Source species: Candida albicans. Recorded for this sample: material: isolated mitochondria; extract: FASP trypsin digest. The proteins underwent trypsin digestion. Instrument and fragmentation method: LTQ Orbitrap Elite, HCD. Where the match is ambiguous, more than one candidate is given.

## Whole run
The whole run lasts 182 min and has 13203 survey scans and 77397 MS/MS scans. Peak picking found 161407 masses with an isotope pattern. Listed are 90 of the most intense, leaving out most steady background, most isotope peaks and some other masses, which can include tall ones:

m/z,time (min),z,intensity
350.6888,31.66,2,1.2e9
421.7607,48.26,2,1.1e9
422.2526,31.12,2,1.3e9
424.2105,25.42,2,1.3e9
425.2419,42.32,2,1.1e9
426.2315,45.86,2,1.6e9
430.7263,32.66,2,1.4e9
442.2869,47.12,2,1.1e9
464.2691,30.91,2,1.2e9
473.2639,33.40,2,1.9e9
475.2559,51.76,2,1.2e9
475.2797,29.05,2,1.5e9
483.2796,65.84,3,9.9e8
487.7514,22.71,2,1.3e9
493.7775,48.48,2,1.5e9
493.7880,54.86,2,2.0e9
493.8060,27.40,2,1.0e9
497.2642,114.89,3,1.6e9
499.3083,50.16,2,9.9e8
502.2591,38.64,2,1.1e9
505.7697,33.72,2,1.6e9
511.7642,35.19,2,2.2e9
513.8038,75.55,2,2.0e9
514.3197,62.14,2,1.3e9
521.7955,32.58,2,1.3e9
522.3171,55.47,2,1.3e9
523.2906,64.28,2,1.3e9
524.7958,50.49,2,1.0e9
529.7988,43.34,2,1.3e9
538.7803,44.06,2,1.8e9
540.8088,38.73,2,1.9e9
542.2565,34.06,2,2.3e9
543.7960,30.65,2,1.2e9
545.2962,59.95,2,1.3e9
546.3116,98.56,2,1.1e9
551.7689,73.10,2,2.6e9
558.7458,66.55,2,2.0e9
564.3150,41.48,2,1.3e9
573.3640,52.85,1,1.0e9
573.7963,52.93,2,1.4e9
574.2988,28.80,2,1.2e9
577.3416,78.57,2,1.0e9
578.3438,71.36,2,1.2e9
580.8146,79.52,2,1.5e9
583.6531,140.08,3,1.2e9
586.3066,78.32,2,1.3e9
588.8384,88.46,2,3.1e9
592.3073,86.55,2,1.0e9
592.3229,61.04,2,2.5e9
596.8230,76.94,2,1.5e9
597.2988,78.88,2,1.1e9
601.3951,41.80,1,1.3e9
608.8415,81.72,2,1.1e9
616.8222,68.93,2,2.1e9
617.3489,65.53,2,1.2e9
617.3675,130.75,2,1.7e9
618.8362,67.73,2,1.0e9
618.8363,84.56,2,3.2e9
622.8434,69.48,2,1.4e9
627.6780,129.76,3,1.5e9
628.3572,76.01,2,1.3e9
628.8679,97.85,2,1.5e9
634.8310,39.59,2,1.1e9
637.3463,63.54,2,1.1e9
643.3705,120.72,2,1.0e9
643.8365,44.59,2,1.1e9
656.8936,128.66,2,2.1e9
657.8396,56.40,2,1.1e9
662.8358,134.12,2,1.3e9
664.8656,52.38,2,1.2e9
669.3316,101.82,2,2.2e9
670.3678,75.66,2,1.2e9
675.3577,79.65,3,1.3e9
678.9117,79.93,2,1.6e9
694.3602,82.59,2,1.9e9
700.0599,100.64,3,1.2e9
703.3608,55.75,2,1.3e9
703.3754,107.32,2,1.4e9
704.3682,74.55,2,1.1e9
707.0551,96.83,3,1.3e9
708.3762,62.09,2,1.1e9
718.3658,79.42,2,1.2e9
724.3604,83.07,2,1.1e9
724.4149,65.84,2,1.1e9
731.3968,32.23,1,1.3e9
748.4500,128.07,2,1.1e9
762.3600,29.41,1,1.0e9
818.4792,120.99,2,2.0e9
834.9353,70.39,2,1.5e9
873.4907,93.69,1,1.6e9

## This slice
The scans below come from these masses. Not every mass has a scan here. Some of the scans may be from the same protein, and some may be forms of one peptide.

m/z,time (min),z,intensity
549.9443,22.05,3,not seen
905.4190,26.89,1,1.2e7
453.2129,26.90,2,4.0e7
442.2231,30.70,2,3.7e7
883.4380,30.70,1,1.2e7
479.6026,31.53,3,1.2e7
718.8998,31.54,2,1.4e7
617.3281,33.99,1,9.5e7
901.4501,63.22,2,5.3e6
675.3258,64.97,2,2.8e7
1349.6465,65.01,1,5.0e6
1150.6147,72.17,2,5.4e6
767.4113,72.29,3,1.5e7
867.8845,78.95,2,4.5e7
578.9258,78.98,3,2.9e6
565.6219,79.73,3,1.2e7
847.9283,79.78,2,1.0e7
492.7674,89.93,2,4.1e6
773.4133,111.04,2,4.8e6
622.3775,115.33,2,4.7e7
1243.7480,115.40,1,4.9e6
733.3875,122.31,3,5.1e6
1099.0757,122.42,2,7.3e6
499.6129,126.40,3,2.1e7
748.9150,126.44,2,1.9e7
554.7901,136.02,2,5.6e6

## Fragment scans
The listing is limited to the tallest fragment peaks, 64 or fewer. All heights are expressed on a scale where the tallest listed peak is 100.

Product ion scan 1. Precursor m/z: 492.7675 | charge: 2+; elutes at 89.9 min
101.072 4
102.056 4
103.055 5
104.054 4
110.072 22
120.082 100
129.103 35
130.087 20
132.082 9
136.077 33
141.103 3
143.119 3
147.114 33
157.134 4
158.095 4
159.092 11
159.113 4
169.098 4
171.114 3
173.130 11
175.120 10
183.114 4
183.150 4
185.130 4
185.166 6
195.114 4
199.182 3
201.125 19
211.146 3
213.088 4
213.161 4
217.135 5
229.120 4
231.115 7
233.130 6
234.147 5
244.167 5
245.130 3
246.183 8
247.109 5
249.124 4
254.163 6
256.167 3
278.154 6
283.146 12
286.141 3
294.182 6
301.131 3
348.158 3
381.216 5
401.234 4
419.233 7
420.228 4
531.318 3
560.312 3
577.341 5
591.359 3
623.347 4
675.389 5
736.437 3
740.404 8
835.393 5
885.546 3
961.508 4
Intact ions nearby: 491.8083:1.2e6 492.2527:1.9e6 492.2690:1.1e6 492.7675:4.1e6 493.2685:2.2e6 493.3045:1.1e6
Annotation: 104.054 -> M immonium | 120.082 -> F immonium | 129.103 -> y1-18 | 130.087 -> y1-17 | 136.077 -> Y immonium | 147.114 -> y1 | 173.130 -> internal SL-28 | 183.114 -> internal SL-18 | 185.166 -> internal LV-28 | 201.125 -> internal SL | 213.161 -> internal LV | 217.135 -> a2 | 231.115 -> internal VM | 245.130 -> b2 | 278.154 -> y2 | 348.158 -> internal PYS | 419.233 -> y7^2 | 560.312 -> y5-17 | 577.341 -> y5 | 740.404 -> y6
Putative peptide: FPYSLVMK, probability 98%

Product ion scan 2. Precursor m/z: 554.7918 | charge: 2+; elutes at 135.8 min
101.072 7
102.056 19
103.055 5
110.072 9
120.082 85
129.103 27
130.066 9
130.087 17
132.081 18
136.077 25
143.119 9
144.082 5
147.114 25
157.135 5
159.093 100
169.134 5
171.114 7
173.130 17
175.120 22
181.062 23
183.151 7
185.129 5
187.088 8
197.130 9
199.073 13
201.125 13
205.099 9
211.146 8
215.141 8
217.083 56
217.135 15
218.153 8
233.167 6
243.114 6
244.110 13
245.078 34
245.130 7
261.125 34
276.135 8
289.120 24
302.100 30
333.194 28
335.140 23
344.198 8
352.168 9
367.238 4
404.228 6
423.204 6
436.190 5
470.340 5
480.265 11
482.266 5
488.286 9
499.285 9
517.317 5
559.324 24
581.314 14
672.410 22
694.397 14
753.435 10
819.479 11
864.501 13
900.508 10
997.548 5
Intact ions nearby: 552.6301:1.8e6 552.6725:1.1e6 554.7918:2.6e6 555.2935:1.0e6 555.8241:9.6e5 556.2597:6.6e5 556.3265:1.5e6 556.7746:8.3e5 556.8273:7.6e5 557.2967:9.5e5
Annotation: 102.056 -> E immonium | 120.082 -> F immonium | 129.103 -> y1-18 | 130.087 -> y1-17 | 143.119 -> internal GL-28 | 147.114 -> y1 | 159.093 -> W immonium | 171.114 -> internal GL | 197.130 -> internal LT-18 | 215.141 -> internal LT | 217.083 -> a2 | 245.078 -> b2 | 302.100 -> b3 | 333.194 -> y2 | 480.265 -> y3 | 581.314 -> y4 | 694.397 -> y5 | 864.501 -> y7
Putative peptide: DEGLLTFWK, probability 99%

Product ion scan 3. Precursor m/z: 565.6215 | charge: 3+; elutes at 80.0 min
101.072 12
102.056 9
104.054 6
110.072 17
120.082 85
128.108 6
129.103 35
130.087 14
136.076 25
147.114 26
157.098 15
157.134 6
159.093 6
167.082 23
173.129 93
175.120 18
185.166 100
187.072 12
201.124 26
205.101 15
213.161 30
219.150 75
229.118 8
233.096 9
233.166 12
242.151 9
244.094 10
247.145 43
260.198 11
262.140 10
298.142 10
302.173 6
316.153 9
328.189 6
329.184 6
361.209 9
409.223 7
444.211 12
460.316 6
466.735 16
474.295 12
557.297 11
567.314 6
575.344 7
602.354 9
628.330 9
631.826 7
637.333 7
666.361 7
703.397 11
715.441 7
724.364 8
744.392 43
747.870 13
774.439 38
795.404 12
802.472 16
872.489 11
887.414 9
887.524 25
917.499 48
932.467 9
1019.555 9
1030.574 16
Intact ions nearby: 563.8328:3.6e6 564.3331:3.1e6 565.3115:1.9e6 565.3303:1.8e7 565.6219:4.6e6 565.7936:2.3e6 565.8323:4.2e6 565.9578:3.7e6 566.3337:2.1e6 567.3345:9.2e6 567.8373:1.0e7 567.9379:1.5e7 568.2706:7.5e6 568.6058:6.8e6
Annotation: 101.072 -> Q immonium | 102.056 -> E immonium | 104.054 -> M immonium | 120.082 -> F immonium | 173.129 -> a2 | 175.120 -> y1 | 201.124 -> b2 | 302.173 -> b3 | 631.826 -> y10^2 | 744.392 -> y6 | 747.870 -> y12^2 | 795.404 -> y13-18^2 | 872.489 -> y7 | 1019.555 -> y8
Putative peptide: SITMDQFKPEETLR, probability 99%
Probable second peptide in the scan: VLDSLQLVDK (2+, m/z 565.33): 147.114 -> y1 | 213.161 -> b2 | 262.140 -> y2 | 328.189 -> b3 | 361.209 -> y3 | 474.295 -> y4 | 602.354 -> y5 | 715.441 -> y6 | 802.472 -> y7 | 917.499 -> y8

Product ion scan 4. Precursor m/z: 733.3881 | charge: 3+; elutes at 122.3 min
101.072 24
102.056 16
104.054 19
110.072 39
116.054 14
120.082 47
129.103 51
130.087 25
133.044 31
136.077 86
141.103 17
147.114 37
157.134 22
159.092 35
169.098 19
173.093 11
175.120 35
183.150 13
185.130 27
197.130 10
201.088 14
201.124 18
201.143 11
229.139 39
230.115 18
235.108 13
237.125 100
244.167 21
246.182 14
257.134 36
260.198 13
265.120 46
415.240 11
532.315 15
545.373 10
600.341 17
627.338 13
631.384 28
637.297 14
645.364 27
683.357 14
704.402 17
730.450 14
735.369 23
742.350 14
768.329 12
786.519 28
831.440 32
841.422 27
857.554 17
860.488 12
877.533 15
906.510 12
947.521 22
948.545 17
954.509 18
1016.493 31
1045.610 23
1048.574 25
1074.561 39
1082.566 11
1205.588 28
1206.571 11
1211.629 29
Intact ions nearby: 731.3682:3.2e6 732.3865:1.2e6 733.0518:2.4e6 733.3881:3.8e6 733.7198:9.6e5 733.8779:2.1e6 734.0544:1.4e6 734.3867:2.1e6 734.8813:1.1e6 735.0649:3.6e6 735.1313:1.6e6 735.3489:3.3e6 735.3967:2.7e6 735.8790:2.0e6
Annotation: 101.072 -> Q immonium | 120.082 -> F immonium | 129.103 -> y1-18 | 130.087 -> y1-17 | 133.044 -> C(cam) immonium | 136.077 -> Y immonium | 147.114 -> y1 | 230.115 -> b2 | 260.198 -> y2 | 532.315 -> y5 | 631.384 -> y6 | 730.450 -> y7 | 860.488 -> y8-17 | 948.545 -> y9 | 1045.610 -> y10
Putative peptide: TQGVSSLYVGC[Carbamidomethyl]PAFVVGNTLK as its M+1 isotope, probability 90%

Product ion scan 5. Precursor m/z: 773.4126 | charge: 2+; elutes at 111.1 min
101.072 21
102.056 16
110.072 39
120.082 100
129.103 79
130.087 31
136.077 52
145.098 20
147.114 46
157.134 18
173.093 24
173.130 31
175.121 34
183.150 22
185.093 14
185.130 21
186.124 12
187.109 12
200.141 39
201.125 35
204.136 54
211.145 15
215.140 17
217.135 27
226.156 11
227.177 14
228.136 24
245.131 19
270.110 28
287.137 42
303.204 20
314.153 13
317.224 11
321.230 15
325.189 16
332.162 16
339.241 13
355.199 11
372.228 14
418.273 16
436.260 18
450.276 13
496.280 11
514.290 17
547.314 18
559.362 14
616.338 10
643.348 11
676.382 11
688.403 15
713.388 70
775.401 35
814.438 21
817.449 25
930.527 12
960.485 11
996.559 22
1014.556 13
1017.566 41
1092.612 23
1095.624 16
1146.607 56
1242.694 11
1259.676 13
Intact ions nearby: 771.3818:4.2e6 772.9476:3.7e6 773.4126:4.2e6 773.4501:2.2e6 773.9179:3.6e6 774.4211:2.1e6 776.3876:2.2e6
Annotation: 102.056 -> E immonium | 145.098 -> a2 | 173.093 -> b2 | 175.121 -> y1 | 270.110 -> b3-17 | 287.137 -> b3 | 372.228 -> y3-17 | 559.362 -> y5 | 688.403 -> y6 | 817.449 -> y7 | 930.527 -> y8 | 1017.566 -> y9 | 1146.607 -> y10 | 1259.676 -> y11
Putative peptide: TANIESLEEGLITR, probability 99%
Probable second peptide in the scan: KPLNPFLGEVFVGK (2+, m/z 772.95): 147.114 -> y1 | 204.136 -> y2 | 226.156 -> b2 | 303.204 -> y3 | 339.241 -> b3 | 450.276 -> y4 | 996.559 -> b9 | 1092.612 -> y10 | 1095.624 -> b10 | 1242.694 -> b11

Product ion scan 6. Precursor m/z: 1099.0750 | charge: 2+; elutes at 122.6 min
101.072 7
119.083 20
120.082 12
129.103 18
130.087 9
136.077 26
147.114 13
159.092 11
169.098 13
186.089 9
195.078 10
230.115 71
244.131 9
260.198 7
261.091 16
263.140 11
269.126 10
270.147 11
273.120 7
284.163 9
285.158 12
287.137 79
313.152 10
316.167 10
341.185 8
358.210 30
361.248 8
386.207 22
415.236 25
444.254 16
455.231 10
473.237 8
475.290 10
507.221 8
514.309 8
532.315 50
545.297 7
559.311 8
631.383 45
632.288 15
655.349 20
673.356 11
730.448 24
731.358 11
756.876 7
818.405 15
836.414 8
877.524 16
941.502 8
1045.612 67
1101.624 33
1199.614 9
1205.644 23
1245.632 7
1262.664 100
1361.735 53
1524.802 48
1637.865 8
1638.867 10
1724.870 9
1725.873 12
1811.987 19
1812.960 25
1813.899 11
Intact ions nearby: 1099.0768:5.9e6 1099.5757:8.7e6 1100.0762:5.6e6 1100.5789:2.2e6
Annotation: 101.072 -> Q immonium | 120.082 -> F immonium | 129.103 -> y1-18 | 130.087 -> y1-17 | 136.077 -> Y immonium | 147.114 -> y1 | 169.098 -> internal PA | 186.089 -> internal QG | 230.115 -> b2 | 244.131 -> internal GVS | 260.198 -> y2 | 263.140 -> internal YV | 269.126 -> b3-18 | 273.120 -> internal GNT | 285.158 -> internal QGV | 287.137 -> b3 | 316.167 -> internal PAF | 358.210 -> a4 | 361.248 -> y3 | 386.207 -> b4 | 415.236 -> internal PAFV | 455.231 -> b5-18 | 473.237 -> b5 | 475.290 -> y4 | 514.309 -> y5-18 | 532.315 -> y5 | 631.383 -> y6 | 655.349 -> b7-18 | 673.356 -> b7 | 730.448 -> y7 | 818.405 -> b8-18 | 836.414 -> b8 | 877.524 -> y8 | 1045.612 -> y10 | 1205.644 -> y11 | 1245.632 -> y12-17 | 1262.664 -> y12 | 1361.735 -> y13 | 1524.802 -> y14 | 1637.865 -> y15 | 1638.867 -> y15+i
Putative peptide: TQGVSSLYVGC[Carbamidomethyl]PAFVVGNTLK, probability 99%

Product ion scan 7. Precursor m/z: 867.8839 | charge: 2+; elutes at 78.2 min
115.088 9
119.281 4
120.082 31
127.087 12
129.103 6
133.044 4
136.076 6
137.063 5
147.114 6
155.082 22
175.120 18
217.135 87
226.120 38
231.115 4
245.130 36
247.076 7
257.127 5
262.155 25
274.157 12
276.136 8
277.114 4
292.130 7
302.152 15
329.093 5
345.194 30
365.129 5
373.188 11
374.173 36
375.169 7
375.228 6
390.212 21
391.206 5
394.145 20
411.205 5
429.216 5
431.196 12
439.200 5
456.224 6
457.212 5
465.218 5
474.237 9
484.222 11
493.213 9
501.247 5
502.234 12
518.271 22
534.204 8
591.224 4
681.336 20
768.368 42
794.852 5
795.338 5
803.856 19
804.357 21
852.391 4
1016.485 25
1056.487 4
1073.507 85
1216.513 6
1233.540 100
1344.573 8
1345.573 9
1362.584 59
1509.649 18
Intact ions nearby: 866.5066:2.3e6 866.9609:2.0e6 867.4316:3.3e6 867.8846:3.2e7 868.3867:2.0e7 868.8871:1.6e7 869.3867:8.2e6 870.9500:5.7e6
Annotation: 120.082 -> F immonium | 127.087 -> internal GP-28 | 133.044 -> C(cam) immonium | 136.076 -> Y immonium | 155.082 -> internal GP | 175.120 -> y1 | 217.135 -> internal PF-28 | 226.120 -> b3 | 245.130 -> internal PF | 257.127 -> internal QQ | 262.155 -> y2 | 292.130 -> internal YQ | 302.152 -> internal GPF | 345.194 -> a4 | 365.129 -> internal C[Carbamidomethyl]GF | 373.188 -> b4 | 374.173 -> internal PFE | 390.212 -> y3 | 431.196 -> internal GPFE | 474.237 -> a5 | 484.222 -> b5-18 | 501.247 -> y4-17 | 502.234 -> b5 | 518.271 -> y4 | 534.204 -> internal PFEC[Carbamidomethyl] | 591.224 -> internal PFEC[Carbamidomethyl]G | 681.336 -> y5 | 768.368 -> y6 | 794.852 -> y13-18^2 | 795.338 -> y13-17^2 | 803.856 -> y13^2 | 804.357 -> y13^2+i | 852.391 -> y7-17 | 1016.485 -> y8 | 1056.487 -> y9-17 | 1073.507 -> y9 | 1216.513 -> y10-17 | 1233.540 -> y10 | 1344.573 -> y11-18 | 1345.573 -> y11-18+i | 1362.584 -> y11 | 1509.649 -> y12
Putative peptide: AGPFEC[Carbamidomethyl]GFTSYQQSR, probability 99%

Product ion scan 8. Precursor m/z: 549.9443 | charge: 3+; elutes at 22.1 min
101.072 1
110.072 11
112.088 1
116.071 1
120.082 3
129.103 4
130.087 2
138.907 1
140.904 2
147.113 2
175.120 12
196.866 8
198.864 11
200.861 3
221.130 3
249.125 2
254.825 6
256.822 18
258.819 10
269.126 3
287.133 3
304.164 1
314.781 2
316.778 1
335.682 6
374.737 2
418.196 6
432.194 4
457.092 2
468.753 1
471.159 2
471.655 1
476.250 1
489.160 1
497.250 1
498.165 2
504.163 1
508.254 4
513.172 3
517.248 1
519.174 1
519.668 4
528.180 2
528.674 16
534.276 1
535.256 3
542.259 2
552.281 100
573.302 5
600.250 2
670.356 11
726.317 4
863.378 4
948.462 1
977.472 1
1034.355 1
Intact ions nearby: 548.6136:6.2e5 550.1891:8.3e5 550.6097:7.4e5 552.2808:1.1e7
Annotation: 101.072 -> Q immonium | 110.072 -> H immonium | 112.088 -> R-17 immonium | 129.103 -> y1-18 | 130.087 -> y1-17 | 147.113 -> y1 | 335.682 -> y7^2 | 432.194 -> b7^2 | 476.250 -> y5 | 573.302 -> y6 | 670.356 -> y7 | 726.317 -> b6 | 863.378 -> b7
Putative peptide: NDQRPDHLPPSQGGK as its M+2 isotope, probability 90%

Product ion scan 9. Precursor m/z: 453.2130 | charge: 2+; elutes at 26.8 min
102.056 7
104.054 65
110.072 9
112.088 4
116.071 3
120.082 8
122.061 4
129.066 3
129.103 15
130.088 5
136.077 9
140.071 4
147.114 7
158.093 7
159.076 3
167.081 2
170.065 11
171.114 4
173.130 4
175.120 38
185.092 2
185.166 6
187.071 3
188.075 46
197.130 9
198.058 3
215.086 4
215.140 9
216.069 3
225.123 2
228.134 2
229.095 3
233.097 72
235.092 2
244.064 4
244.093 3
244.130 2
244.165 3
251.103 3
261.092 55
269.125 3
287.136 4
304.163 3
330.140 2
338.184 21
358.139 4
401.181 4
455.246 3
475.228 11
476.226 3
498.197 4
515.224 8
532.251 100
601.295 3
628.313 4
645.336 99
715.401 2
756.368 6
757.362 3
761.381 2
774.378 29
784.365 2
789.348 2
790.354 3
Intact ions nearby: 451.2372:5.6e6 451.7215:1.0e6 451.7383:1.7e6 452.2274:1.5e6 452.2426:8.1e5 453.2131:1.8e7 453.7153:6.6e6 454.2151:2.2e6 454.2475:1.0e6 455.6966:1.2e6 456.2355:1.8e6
Annotation: 102.056 -> E immonium | 104.054 -> M immonium | 112.088 -> R-17 immonium | 158.093 -> y1-17 | 171.114 -> internal IG | 175.120 -> y1 | 228.134 -> internal IGG | 229.095 -> internal GGN | 233.097 -> a2 | 244.093 -> internal NE | 261.092 -> b2 | 287.136 -> y2-17 | 304.163 -> y2 | 358.139 -> internal GGNE | 401.181 -> y3-17 | 475.228 -> y4 | 515.224 -> y5-17 | 532.251 -> y5 | 628.313 -> y6-17 | 645.336 -> y6 | 756.368 -> y7-18 | 774.378 -> y7
Putative peptide: MEIGGNER, probability 99%

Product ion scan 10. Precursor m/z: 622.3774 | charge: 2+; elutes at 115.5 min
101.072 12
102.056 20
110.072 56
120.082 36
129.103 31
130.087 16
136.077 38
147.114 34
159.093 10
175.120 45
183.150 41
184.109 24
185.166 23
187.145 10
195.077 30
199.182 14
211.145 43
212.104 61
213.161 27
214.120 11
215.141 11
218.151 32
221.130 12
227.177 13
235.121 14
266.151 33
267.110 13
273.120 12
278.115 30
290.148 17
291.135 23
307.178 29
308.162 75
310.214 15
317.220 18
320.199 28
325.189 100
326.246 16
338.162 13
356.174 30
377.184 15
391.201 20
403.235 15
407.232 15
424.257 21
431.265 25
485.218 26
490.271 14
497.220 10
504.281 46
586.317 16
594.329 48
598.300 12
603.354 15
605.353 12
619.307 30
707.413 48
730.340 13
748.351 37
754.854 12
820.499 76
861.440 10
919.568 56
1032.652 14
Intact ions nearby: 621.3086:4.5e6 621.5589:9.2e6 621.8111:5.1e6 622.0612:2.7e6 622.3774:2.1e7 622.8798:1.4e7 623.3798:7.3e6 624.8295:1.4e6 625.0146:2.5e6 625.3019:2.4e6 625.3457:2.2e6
Annotation: 129.103 -> y1-18 | 130.087 -> y1-17 | 136.077 -> Y immonium | 147.114 -> y1 | 183.150 -> internal PL-28 | 184.109 -> a2 | 185.166 -> internal LV-28 | 195.077 -> b2-17 | 199.182 -> internal LI-28 | 211.145 -> internal PL | 212.104 -> b2 | 213.161 -> internal LV | 214.120 -> internal NV | 218.151 -> y2 | 227.177 -> internal LI | 278.115 -> internal YN | 307.178 -> b3-18 | 308.162 -> b3-17 | 310.214 -> internal PLV | 317.220 -> y3 | 325.189 -> b3 | 326.246 -> internal LVL | 377.184 -> internal YNV | 391.201 -> internal IYN | 407.232 -> b4-17 | 424.257 -> b4 | 431.265 -> y4 | 490.271 -> internal IYNV | 504.281 -> internal LIYN | 594.329 -> y5 | 707.413 -> y6 | 820.499 -> y7 | 919.568 -> y8 | 1032.652 -> y9
Putative peptide: NPLVLIYNVAK, probability 99%

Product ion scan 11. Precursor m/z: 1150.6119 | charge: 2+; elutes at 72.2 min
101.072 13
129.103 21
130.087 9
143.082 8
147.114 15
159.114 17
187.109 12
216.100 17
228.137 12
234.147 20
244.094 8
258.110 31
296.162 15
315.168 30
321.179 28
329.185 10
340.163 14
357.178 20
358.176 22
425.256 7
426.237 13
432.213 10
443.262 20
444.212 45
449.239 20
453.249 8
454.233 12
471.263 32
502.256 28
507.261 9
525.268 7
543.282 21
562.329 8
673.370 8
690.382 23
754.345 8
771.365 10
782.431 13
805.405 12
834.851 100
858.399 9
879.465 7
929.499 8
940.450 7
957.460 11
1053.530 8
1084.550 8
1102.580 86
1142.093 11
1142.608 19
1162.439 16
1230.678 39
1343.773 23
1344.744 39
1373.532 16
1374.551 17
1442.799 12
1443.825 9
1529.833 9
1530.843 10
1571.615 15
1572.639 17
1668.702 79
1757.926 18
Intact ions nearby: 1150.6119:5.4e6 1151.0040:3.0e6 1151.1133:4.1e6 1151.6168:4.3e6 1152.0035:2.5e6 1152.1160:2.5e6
Annotation: 101.072 -> Q immonium | 129.103 -> y1-18 | 130.087 -> y1-17 | 147.114 -> y1 | 159.114 -> a2 | 187.109 -> b2 | 216.100 -> internal QS | 228.137 -> internal VQ | 234.147 -> y2 | 244.094 -> internal DQ | 258.110 -> internal QE | 315.168 -> b3 | 321.179 -> y3 | 329.185 -> internal IQS | 357.178 -> internal VQE | 432.213 -> y4-17 | 444.212 -> b4 | 449.239 -> y4 | 525.268 -> b5-18 | 543.282 -> b5 | 562.329 -> y5 | 690.382 -> y6 | 754.345 -> b7-17 | 771.365 -> b7 | 805.405 -> y7 | 858.399 -> b8 | 879.465 -> y16^2 | 940.450 -> b9-17 | 957.460 -> b9 | 1053.530 -> b10-17 | 1084.550 -> y10-18 | 1102.580 -> y10 | 1142.093 -> parent-17^2 | 1230.678 -> y11 | 1343.773 -> y12 | 1757.926 -> y16
Putative peptide: SVQEVNNSVIKPSIDQIQSSK, probability 99%

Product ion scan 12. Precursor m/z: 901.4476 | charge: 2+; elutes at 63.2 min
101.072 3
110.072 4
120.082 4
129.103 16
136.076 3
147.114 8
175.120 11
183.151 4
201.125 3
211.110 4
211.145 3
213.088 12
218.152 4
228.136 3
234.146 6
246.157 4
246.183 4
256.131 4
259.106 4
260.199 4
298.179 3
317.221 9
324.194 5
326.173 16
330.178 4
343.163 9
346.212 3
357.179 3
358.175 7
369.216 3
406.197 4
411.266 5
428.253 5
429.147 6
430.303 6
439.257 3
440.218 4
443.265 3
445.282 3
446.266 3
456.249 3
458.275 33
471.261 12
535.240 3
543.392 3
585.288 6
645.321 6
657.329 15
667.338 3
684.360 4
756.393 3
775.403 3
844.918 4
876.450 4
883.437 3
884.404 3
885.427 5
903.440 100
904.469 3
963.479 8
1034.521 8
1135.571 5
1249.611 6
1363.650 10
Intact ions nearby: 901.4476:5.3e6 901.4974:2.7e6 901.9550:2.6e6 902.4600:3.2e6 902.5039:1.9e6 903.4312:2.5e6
Annotation: 175.120 -> y1 | 183.151 -> a2 | 211.145 -> b2 | 298.179 -> a3 | 326.173 -> b3 | 343.163 -> internal DIN | 411.266 -> a4 | 439.257 -> b4 | 440.218 -> internal PDIN | 458.275 -> y4 | 657.329 -> y6-17 | 667.338 -> b6 | 775.403 -> y7 | 844.918 -> y16^2 | 876.450 -> y8 | 963.479 -> y9 | 1034.521 -> y10 | 1135.571 -> y11 | 1249.611 -> y12 | 1363.650 -> y13
Putative peptide: LPDINNTASTTTDPVSR, probability 90%

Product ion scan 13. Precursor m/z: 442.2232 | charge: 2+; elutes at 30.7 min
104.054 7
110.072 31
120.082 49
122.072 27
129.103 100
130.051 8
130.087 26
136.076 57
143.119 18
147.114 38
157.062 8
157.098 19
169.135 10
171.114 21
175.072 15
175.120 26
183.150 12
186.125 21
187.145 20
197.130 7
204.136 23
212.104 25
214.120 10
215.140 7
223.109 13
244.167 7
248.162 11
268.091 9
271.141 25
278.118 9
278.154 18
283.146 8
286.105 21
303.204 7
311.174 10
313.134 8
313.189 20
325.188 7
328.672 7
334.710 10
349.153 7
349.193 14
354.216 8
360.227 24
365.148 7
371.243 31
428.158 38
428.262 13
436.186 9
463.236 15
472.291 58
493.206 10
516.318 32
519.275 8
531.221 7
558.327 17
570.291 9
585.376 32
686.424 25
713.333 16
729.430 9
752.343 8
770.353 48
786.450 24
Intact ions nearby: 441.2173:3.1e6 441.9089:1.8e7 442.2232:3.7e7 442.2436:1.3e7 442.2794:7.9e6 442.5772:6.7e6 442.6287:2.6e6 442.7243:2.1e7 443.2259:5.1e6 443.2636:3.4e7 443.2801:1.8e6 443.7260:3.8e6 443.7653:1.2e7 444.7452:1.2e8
Annotation: 104.054 -> M immonium | 129.103 -> y1-18 | 130.087 -> y1-17 | 136.076 -> Y immonium | 143.119 -> a2 | 147.114 -> y1 | 171.114 -> b2 | 278.154 -> y2 | 349.153 -> internal YNA | 349.193 -> y3 | 365.148 -> internal SYN | 436.186 -> internal SYNA | 463.236 -> y4 | 713.333 -> y6 | 752.343 -> y7-18 | 770.353 -> y7
Putative peptide: LGSYNAMK, probability 99%

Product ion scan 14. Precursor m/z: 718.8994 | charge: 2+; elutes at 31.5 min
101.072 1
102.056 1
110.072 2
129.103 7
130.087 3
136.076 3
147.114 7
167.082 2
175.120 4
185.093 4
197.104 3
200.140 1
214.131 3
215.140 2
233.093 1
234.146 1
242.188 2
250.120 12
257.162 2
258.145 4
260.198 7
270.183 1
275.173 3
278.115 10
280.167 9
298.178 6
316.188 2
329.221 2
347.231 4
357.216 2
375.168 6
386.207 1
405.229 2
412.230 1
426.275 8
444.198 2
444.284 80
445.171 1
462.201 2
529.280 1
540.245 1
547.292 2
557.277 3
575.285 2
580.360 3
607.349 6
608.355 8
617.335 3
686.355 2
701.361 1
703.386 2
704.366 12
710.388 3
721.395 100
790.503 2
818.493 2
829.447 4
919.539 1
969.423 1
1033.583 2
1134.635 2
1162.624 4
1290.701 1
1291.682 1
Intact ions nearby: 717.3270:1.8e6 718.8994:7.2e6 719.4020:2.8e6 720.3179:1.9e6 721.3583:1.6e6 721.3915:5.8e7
Annotation: 101.072 -> Q immonium | 102.056 -> E immonium | 129.103 -> y1-18 | 130.087 -> y1-17 | 147.114 -> y1 | 197.104 -> b2-17 | 214.131 -> b2 | 257.162 -> y2-18 | 258.145 -> y2-17 | 275.173 -> y2 | 386.207 -> y3-18 | 412.230 -> b4 | 580.360 -> a6 | 608.355 -> b6 | 710.388 -> parent-17^2 | 790.503 -> a8 | 818.493 -> b8 | 829.447 -> y7 | 919.539 -> b9 | 1033.583 -> b10 | 1134.635 -> a11 | 1162.624 -> b11
Putative peptide: GRPTPVPLTNEQK, probability 90%

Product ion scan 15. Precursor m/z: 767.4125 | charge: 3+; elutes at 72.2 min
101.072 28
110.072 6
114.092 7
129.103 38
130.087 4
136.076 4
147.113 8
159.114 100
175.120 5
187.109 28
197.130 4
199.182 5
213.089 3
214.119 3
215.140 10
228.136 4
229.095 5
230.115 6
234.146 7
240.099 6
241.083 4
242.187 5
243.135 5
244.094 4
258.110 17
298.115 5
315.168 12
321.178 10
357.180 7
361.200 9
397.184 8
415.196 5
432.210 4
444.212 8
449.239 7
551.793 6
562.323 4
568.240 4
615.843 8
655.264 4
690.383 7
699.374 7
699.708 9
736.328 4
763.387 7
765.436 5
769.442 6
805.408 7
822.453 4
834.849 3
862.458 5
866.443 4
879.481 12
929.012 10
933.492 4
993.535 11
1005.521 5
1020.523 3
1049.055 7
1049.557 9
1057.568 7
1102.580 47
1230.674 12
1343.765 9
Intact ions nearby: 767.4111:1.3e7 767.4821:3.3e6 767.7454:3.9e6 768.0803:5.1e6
The same neutral mass as scan 11, at another charge and at about the same time. Recurring here: that scan's y4, y5, y6, y7, y10, y11, y12 and y16^2.
Annotation: 101.072 -> Q immonium | 129.103 -> y1-18 | 130.087 -> y1-17 | 147.113 -> y1 | 159.114 -> a2 | 187.109 -> b2 | 214.119 -> internal VN | 228.136 -> internal VQ | 229.095 -> internal NN | 230.115 -> internal QE-28 | 234.146 -> y2 | 240.099 -> internal QE-18 | 242.187 -> internal IK | 244.094 -> internal DQ | 258.110 -> internal QE | 315.168 -> b3 | 321.178 -> y3 | 357.180 -> internal VQE | 415.196 -> internal VNNS | 432.210 -> y4-17 | 444.212 -> b4 | 449.239 -> y4 | 551.793 -> y10^2 | 562.323 -> y5 | 615.843 -> y11^2 | 690.383 -> y6 | 765.436 -> y14^2 | 805.408 -> y7 | 822.453 -> y15^2 | 879.481 -> y16^2 | 929.012 -> y17^2 | 993.535 -> y18^2 | 1005.521 -> y9 | 1049.055 -> y19-17^2 | 1049.557 -> y19-17^2+i | 1057.568 -> y19^2 | 1102.580 -> y10 | 1230.674 -> y11 | 1343.765 -> y12
Putative peptide: SVQEVNNSVIKPSIDQIQSSK, probability 99%

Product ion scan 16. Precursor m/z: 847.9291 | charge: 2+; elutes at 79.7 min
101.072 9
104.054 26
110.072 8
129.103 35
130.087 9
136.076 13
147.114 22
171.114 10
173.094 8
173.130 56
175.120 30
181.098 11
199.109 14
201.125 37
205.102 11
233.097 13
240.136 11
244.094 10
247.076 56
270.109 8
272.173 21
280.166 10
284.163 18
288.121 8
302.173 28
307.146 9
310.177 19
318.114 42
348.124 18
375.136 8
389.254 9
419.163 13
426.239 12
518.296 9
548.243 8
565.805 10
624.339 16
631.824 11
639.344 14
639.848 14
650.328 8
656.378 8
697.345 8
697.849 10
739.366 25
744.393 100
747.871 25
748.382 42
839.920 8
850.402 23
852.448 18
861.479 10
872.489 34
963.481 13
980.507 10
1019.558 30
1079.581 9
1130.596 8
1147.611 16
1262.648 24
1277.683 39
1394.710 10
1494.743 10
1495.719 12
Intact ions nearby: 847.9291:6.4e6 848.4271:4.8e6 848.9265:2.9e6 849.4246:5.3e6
Same neutral mass as scan 3, at another charge and at about the same time. Shared peaks include that scan's b2, b3, y1, y6, y7, y8, y10^2 and y12^2.
Annotation: 101.072 -> Q immonium | 104.054 -> M immonium | 173.130 -> a2 | 175.120 -> y1 | 201.125 -> b2 | 205.102 -> internal TM-28 | 233.097 -> internal TM | 244.094 -> internal DQ | 247.076 -> internal MD | 284.163 -> b3-18 | 302.173 -> b3 | 348.124 -> internal TMD | 375.136 -> internal MDQ | 389.254 -> y3 | 518.296 -> y4 | 548.243 -> b5 | 565.805 -> y9-17^2 | 631.824 -> y10^2 | 697.345 -> y11^2 | 697.849 -> y11^2+i | 744.393 -> y6 | 747.871 -> y12^2 | 872.489 -> y7 | 1019.558 -> y8 | 1130.596 -> y9-17 | 1147.611 -> y9 | 1262.648 -> y10 | 1494.743 -> y12
Putative peptide: SITMDQFKPEETLR, probability 99%

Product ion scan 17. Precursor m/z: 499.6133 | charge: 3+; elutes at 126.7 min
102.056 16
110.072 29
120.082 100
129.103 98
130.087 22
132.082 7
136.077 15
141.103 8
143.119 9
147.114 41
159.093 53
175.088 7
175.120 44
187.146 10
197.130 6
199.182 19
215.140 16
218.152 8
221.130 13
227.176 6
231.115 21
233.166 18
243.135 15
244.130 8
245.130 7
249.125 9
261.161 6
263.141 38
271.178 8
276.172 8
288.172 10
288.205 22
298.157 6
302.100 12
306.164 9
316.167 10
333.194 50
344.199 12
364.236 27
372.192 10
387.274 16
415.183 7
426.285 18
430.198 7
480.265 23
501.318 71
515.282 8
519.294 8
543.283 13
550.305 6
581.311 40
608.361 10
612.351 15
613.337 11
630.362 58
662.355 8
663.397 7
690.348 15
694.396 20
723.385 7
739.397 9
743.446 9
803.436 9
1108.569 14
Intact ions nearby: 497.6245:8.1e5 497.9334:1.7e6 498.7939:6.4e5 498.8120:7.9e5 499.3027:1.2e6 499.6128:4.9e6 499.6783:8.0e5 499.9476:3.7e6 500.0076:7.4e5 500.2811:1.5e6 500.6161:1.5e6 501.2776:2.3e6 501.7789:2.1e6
Relative to scan 2, the neutral mass is about 388.25 Da heavier. Shared peaks include scan 2's y1, y2, y3, y4 and y5. Shifted by that mass: that scan's b3 to 690.348 (b6 here).
Annotation: 102.056 -> E immonium | 120.082 -> F immonium | 129.103 -> y1-18 | 130.087 -> y1-17 | 147.114 -> y1 | 159.093 -> W immonium | 233.166 -> a2 | 244.130 -> b4-17^2 | 261.161 -> b2 | 302.100 -> internal DEG | 316.167 -> y2-17 | 333.194 -> y2 | 415.183 -> internal DEGL | 430.198 -> internal KDEG | 480.265 -> y3 | 581.311 -> y4 | 662.355 -> a6 | 690.348 -> b6 | 694.396 -> y5 | 803.436 -> b7 | 1108.569 -> y9
Putative peptide: IFKDEGLLTFWK, probability 99%

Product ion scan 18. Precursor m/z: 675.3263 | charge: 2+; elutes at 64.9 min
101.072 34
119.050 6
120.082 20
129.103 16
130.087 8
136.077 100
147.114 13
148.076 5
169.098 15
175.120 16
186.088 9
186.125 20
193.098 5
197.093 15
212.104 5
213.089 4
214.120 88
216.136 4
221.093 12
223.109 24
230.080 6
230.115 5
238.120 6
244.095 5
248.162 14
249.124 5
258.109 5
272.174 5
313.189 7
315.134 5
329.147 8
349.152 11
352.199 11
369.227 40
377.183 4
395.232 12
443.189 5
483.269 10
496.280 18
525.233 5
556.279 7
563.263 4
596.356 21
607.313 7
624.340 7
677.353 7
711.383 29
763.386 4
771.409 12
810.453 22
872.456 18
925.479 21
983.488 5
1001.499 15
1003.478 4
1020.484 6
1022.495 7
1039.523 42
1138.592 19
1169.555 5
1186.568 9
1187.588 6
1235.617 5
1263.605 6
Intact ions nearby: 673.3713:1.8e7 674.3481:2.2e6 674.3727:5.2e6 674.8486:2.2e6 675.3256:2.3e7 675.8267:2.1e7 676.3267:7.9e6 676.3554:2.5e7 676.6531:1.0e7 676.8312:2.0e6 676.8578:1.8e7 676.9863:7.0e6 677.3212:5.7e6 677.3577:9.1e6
Annotation: 101.072 -> Q immonium | 120.082 -> F immonium | 129.103 -> y1-18 | 130.087 -> y1-17 | 136.077 -> Y immonium | 147.114 -> y1 | 193.098 -> a2 | 221.093 -> b2 | 248.162 -> y2 | 315.134 -> internal GQE | 349.152 -> b3 | 377.183 -> internal TFQ | 395.232 -> y3 | 496.280 -> y4 | 556.279 -> y9-18^2 | 607.313 -> y5-17 | 624.340 -> y5 | 771.409 -> y6 | 872.456 -> y7 | 983.488 -> y8-18 | 1001.499 -> y8 | 1169.555 -> y10-17
Putative peptide: YGQETFQTFTK, probability 99%

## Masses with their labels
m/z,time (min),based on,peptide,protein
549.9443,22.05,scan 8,NDQRPDHLPPSQGGK as its M+2 isotope,AGE3
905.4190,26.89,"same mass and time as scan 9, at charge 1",MEIGGNER,AGE3
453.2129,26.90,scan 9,MEIGGNER,AGE3
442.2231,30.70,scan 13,LGSYNAMK,CTP1
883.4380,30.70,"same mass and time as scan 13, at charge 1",LGSYNAMK,CTP1
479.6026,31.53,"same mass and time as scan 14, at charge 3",GRPTPVPLTNEQK,AGE3
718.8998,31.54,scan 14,GRPTPVPLTNEQK,AGE3
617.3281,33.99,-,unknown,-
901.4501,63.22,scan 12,LPDINNTASTTTDPVSR,AGE3
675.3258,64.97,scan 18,YGQETFQTFTK,AGE3
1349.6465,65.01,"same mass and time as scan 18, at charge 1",YGQETFQTFTK,AGE3
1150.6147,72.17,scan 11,SVQEVNNSVIKPSIDQIQSSK,AGE3
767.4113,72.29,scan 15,SVQEVNNSVIKPSIDQIQSSK,AGE3
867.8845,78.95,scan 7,AGPFEC[Carbamidomethyl]GFTSYQQSR,NAD3
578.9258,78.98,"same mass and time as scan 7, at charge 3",AGPFEC[Carbamidomethyl]GFTSYQQSR,NAD3
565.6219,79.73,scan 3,SITMDQFKPEETLR,AGE3
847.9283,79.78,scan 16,SITMDQFKPEETLR,AGE3
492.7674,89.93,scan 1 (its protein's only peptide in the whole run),FPYSLVMK,DUF202 domain-containing protein (Q59PR4) (rests on one peptide)
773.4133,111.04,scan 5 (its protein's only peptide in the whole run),TANIESLEEGLITR,Nucleolar protein Dnt1-like N-terminal domain-containing protein (A0A1D8PJL3) (rests on one peptide)
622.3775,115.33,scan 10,NPLVLIYNVAK,CTP1
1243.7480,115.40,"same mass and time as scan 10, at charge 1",NPLVLIYNVAK,CTP1
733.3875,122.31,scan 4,TQGVSSLYVGC[Carbamidomethyl]PAFVVGNTLK as its M+1 isotope,CTP1
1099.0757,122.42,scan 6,TQGVSSLYVGC[Carbamidomethyl]PAFVVGNTLK,CTP1
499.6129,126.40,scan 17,IFKDEGLLTFWK,CTP1
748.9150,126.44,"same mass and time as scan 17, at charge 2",IFKDEGLLTFWK,CTP1
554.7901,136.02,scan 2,DEGLLTFWK,CTP1

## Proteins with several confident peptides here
- Scans 2, 4, 6, 10, 13 and 17: 5 peptides of Mitochondrial thiamine pyrophosphate carrier 1 (CTP1, A0A1D8PJV4). These scans cover residues 50-81, 184-191 and 255-266 of its 294 residues.
- Scans 3, 8, 9, 11, 12, 14, 15, 16 and 18: 7 peptides of Age3p (AGE3, A0A1D8PCP6). These scans cover residues 62-83, 134-163, 177-191, 257-277 and 299-309 of its 379 residues.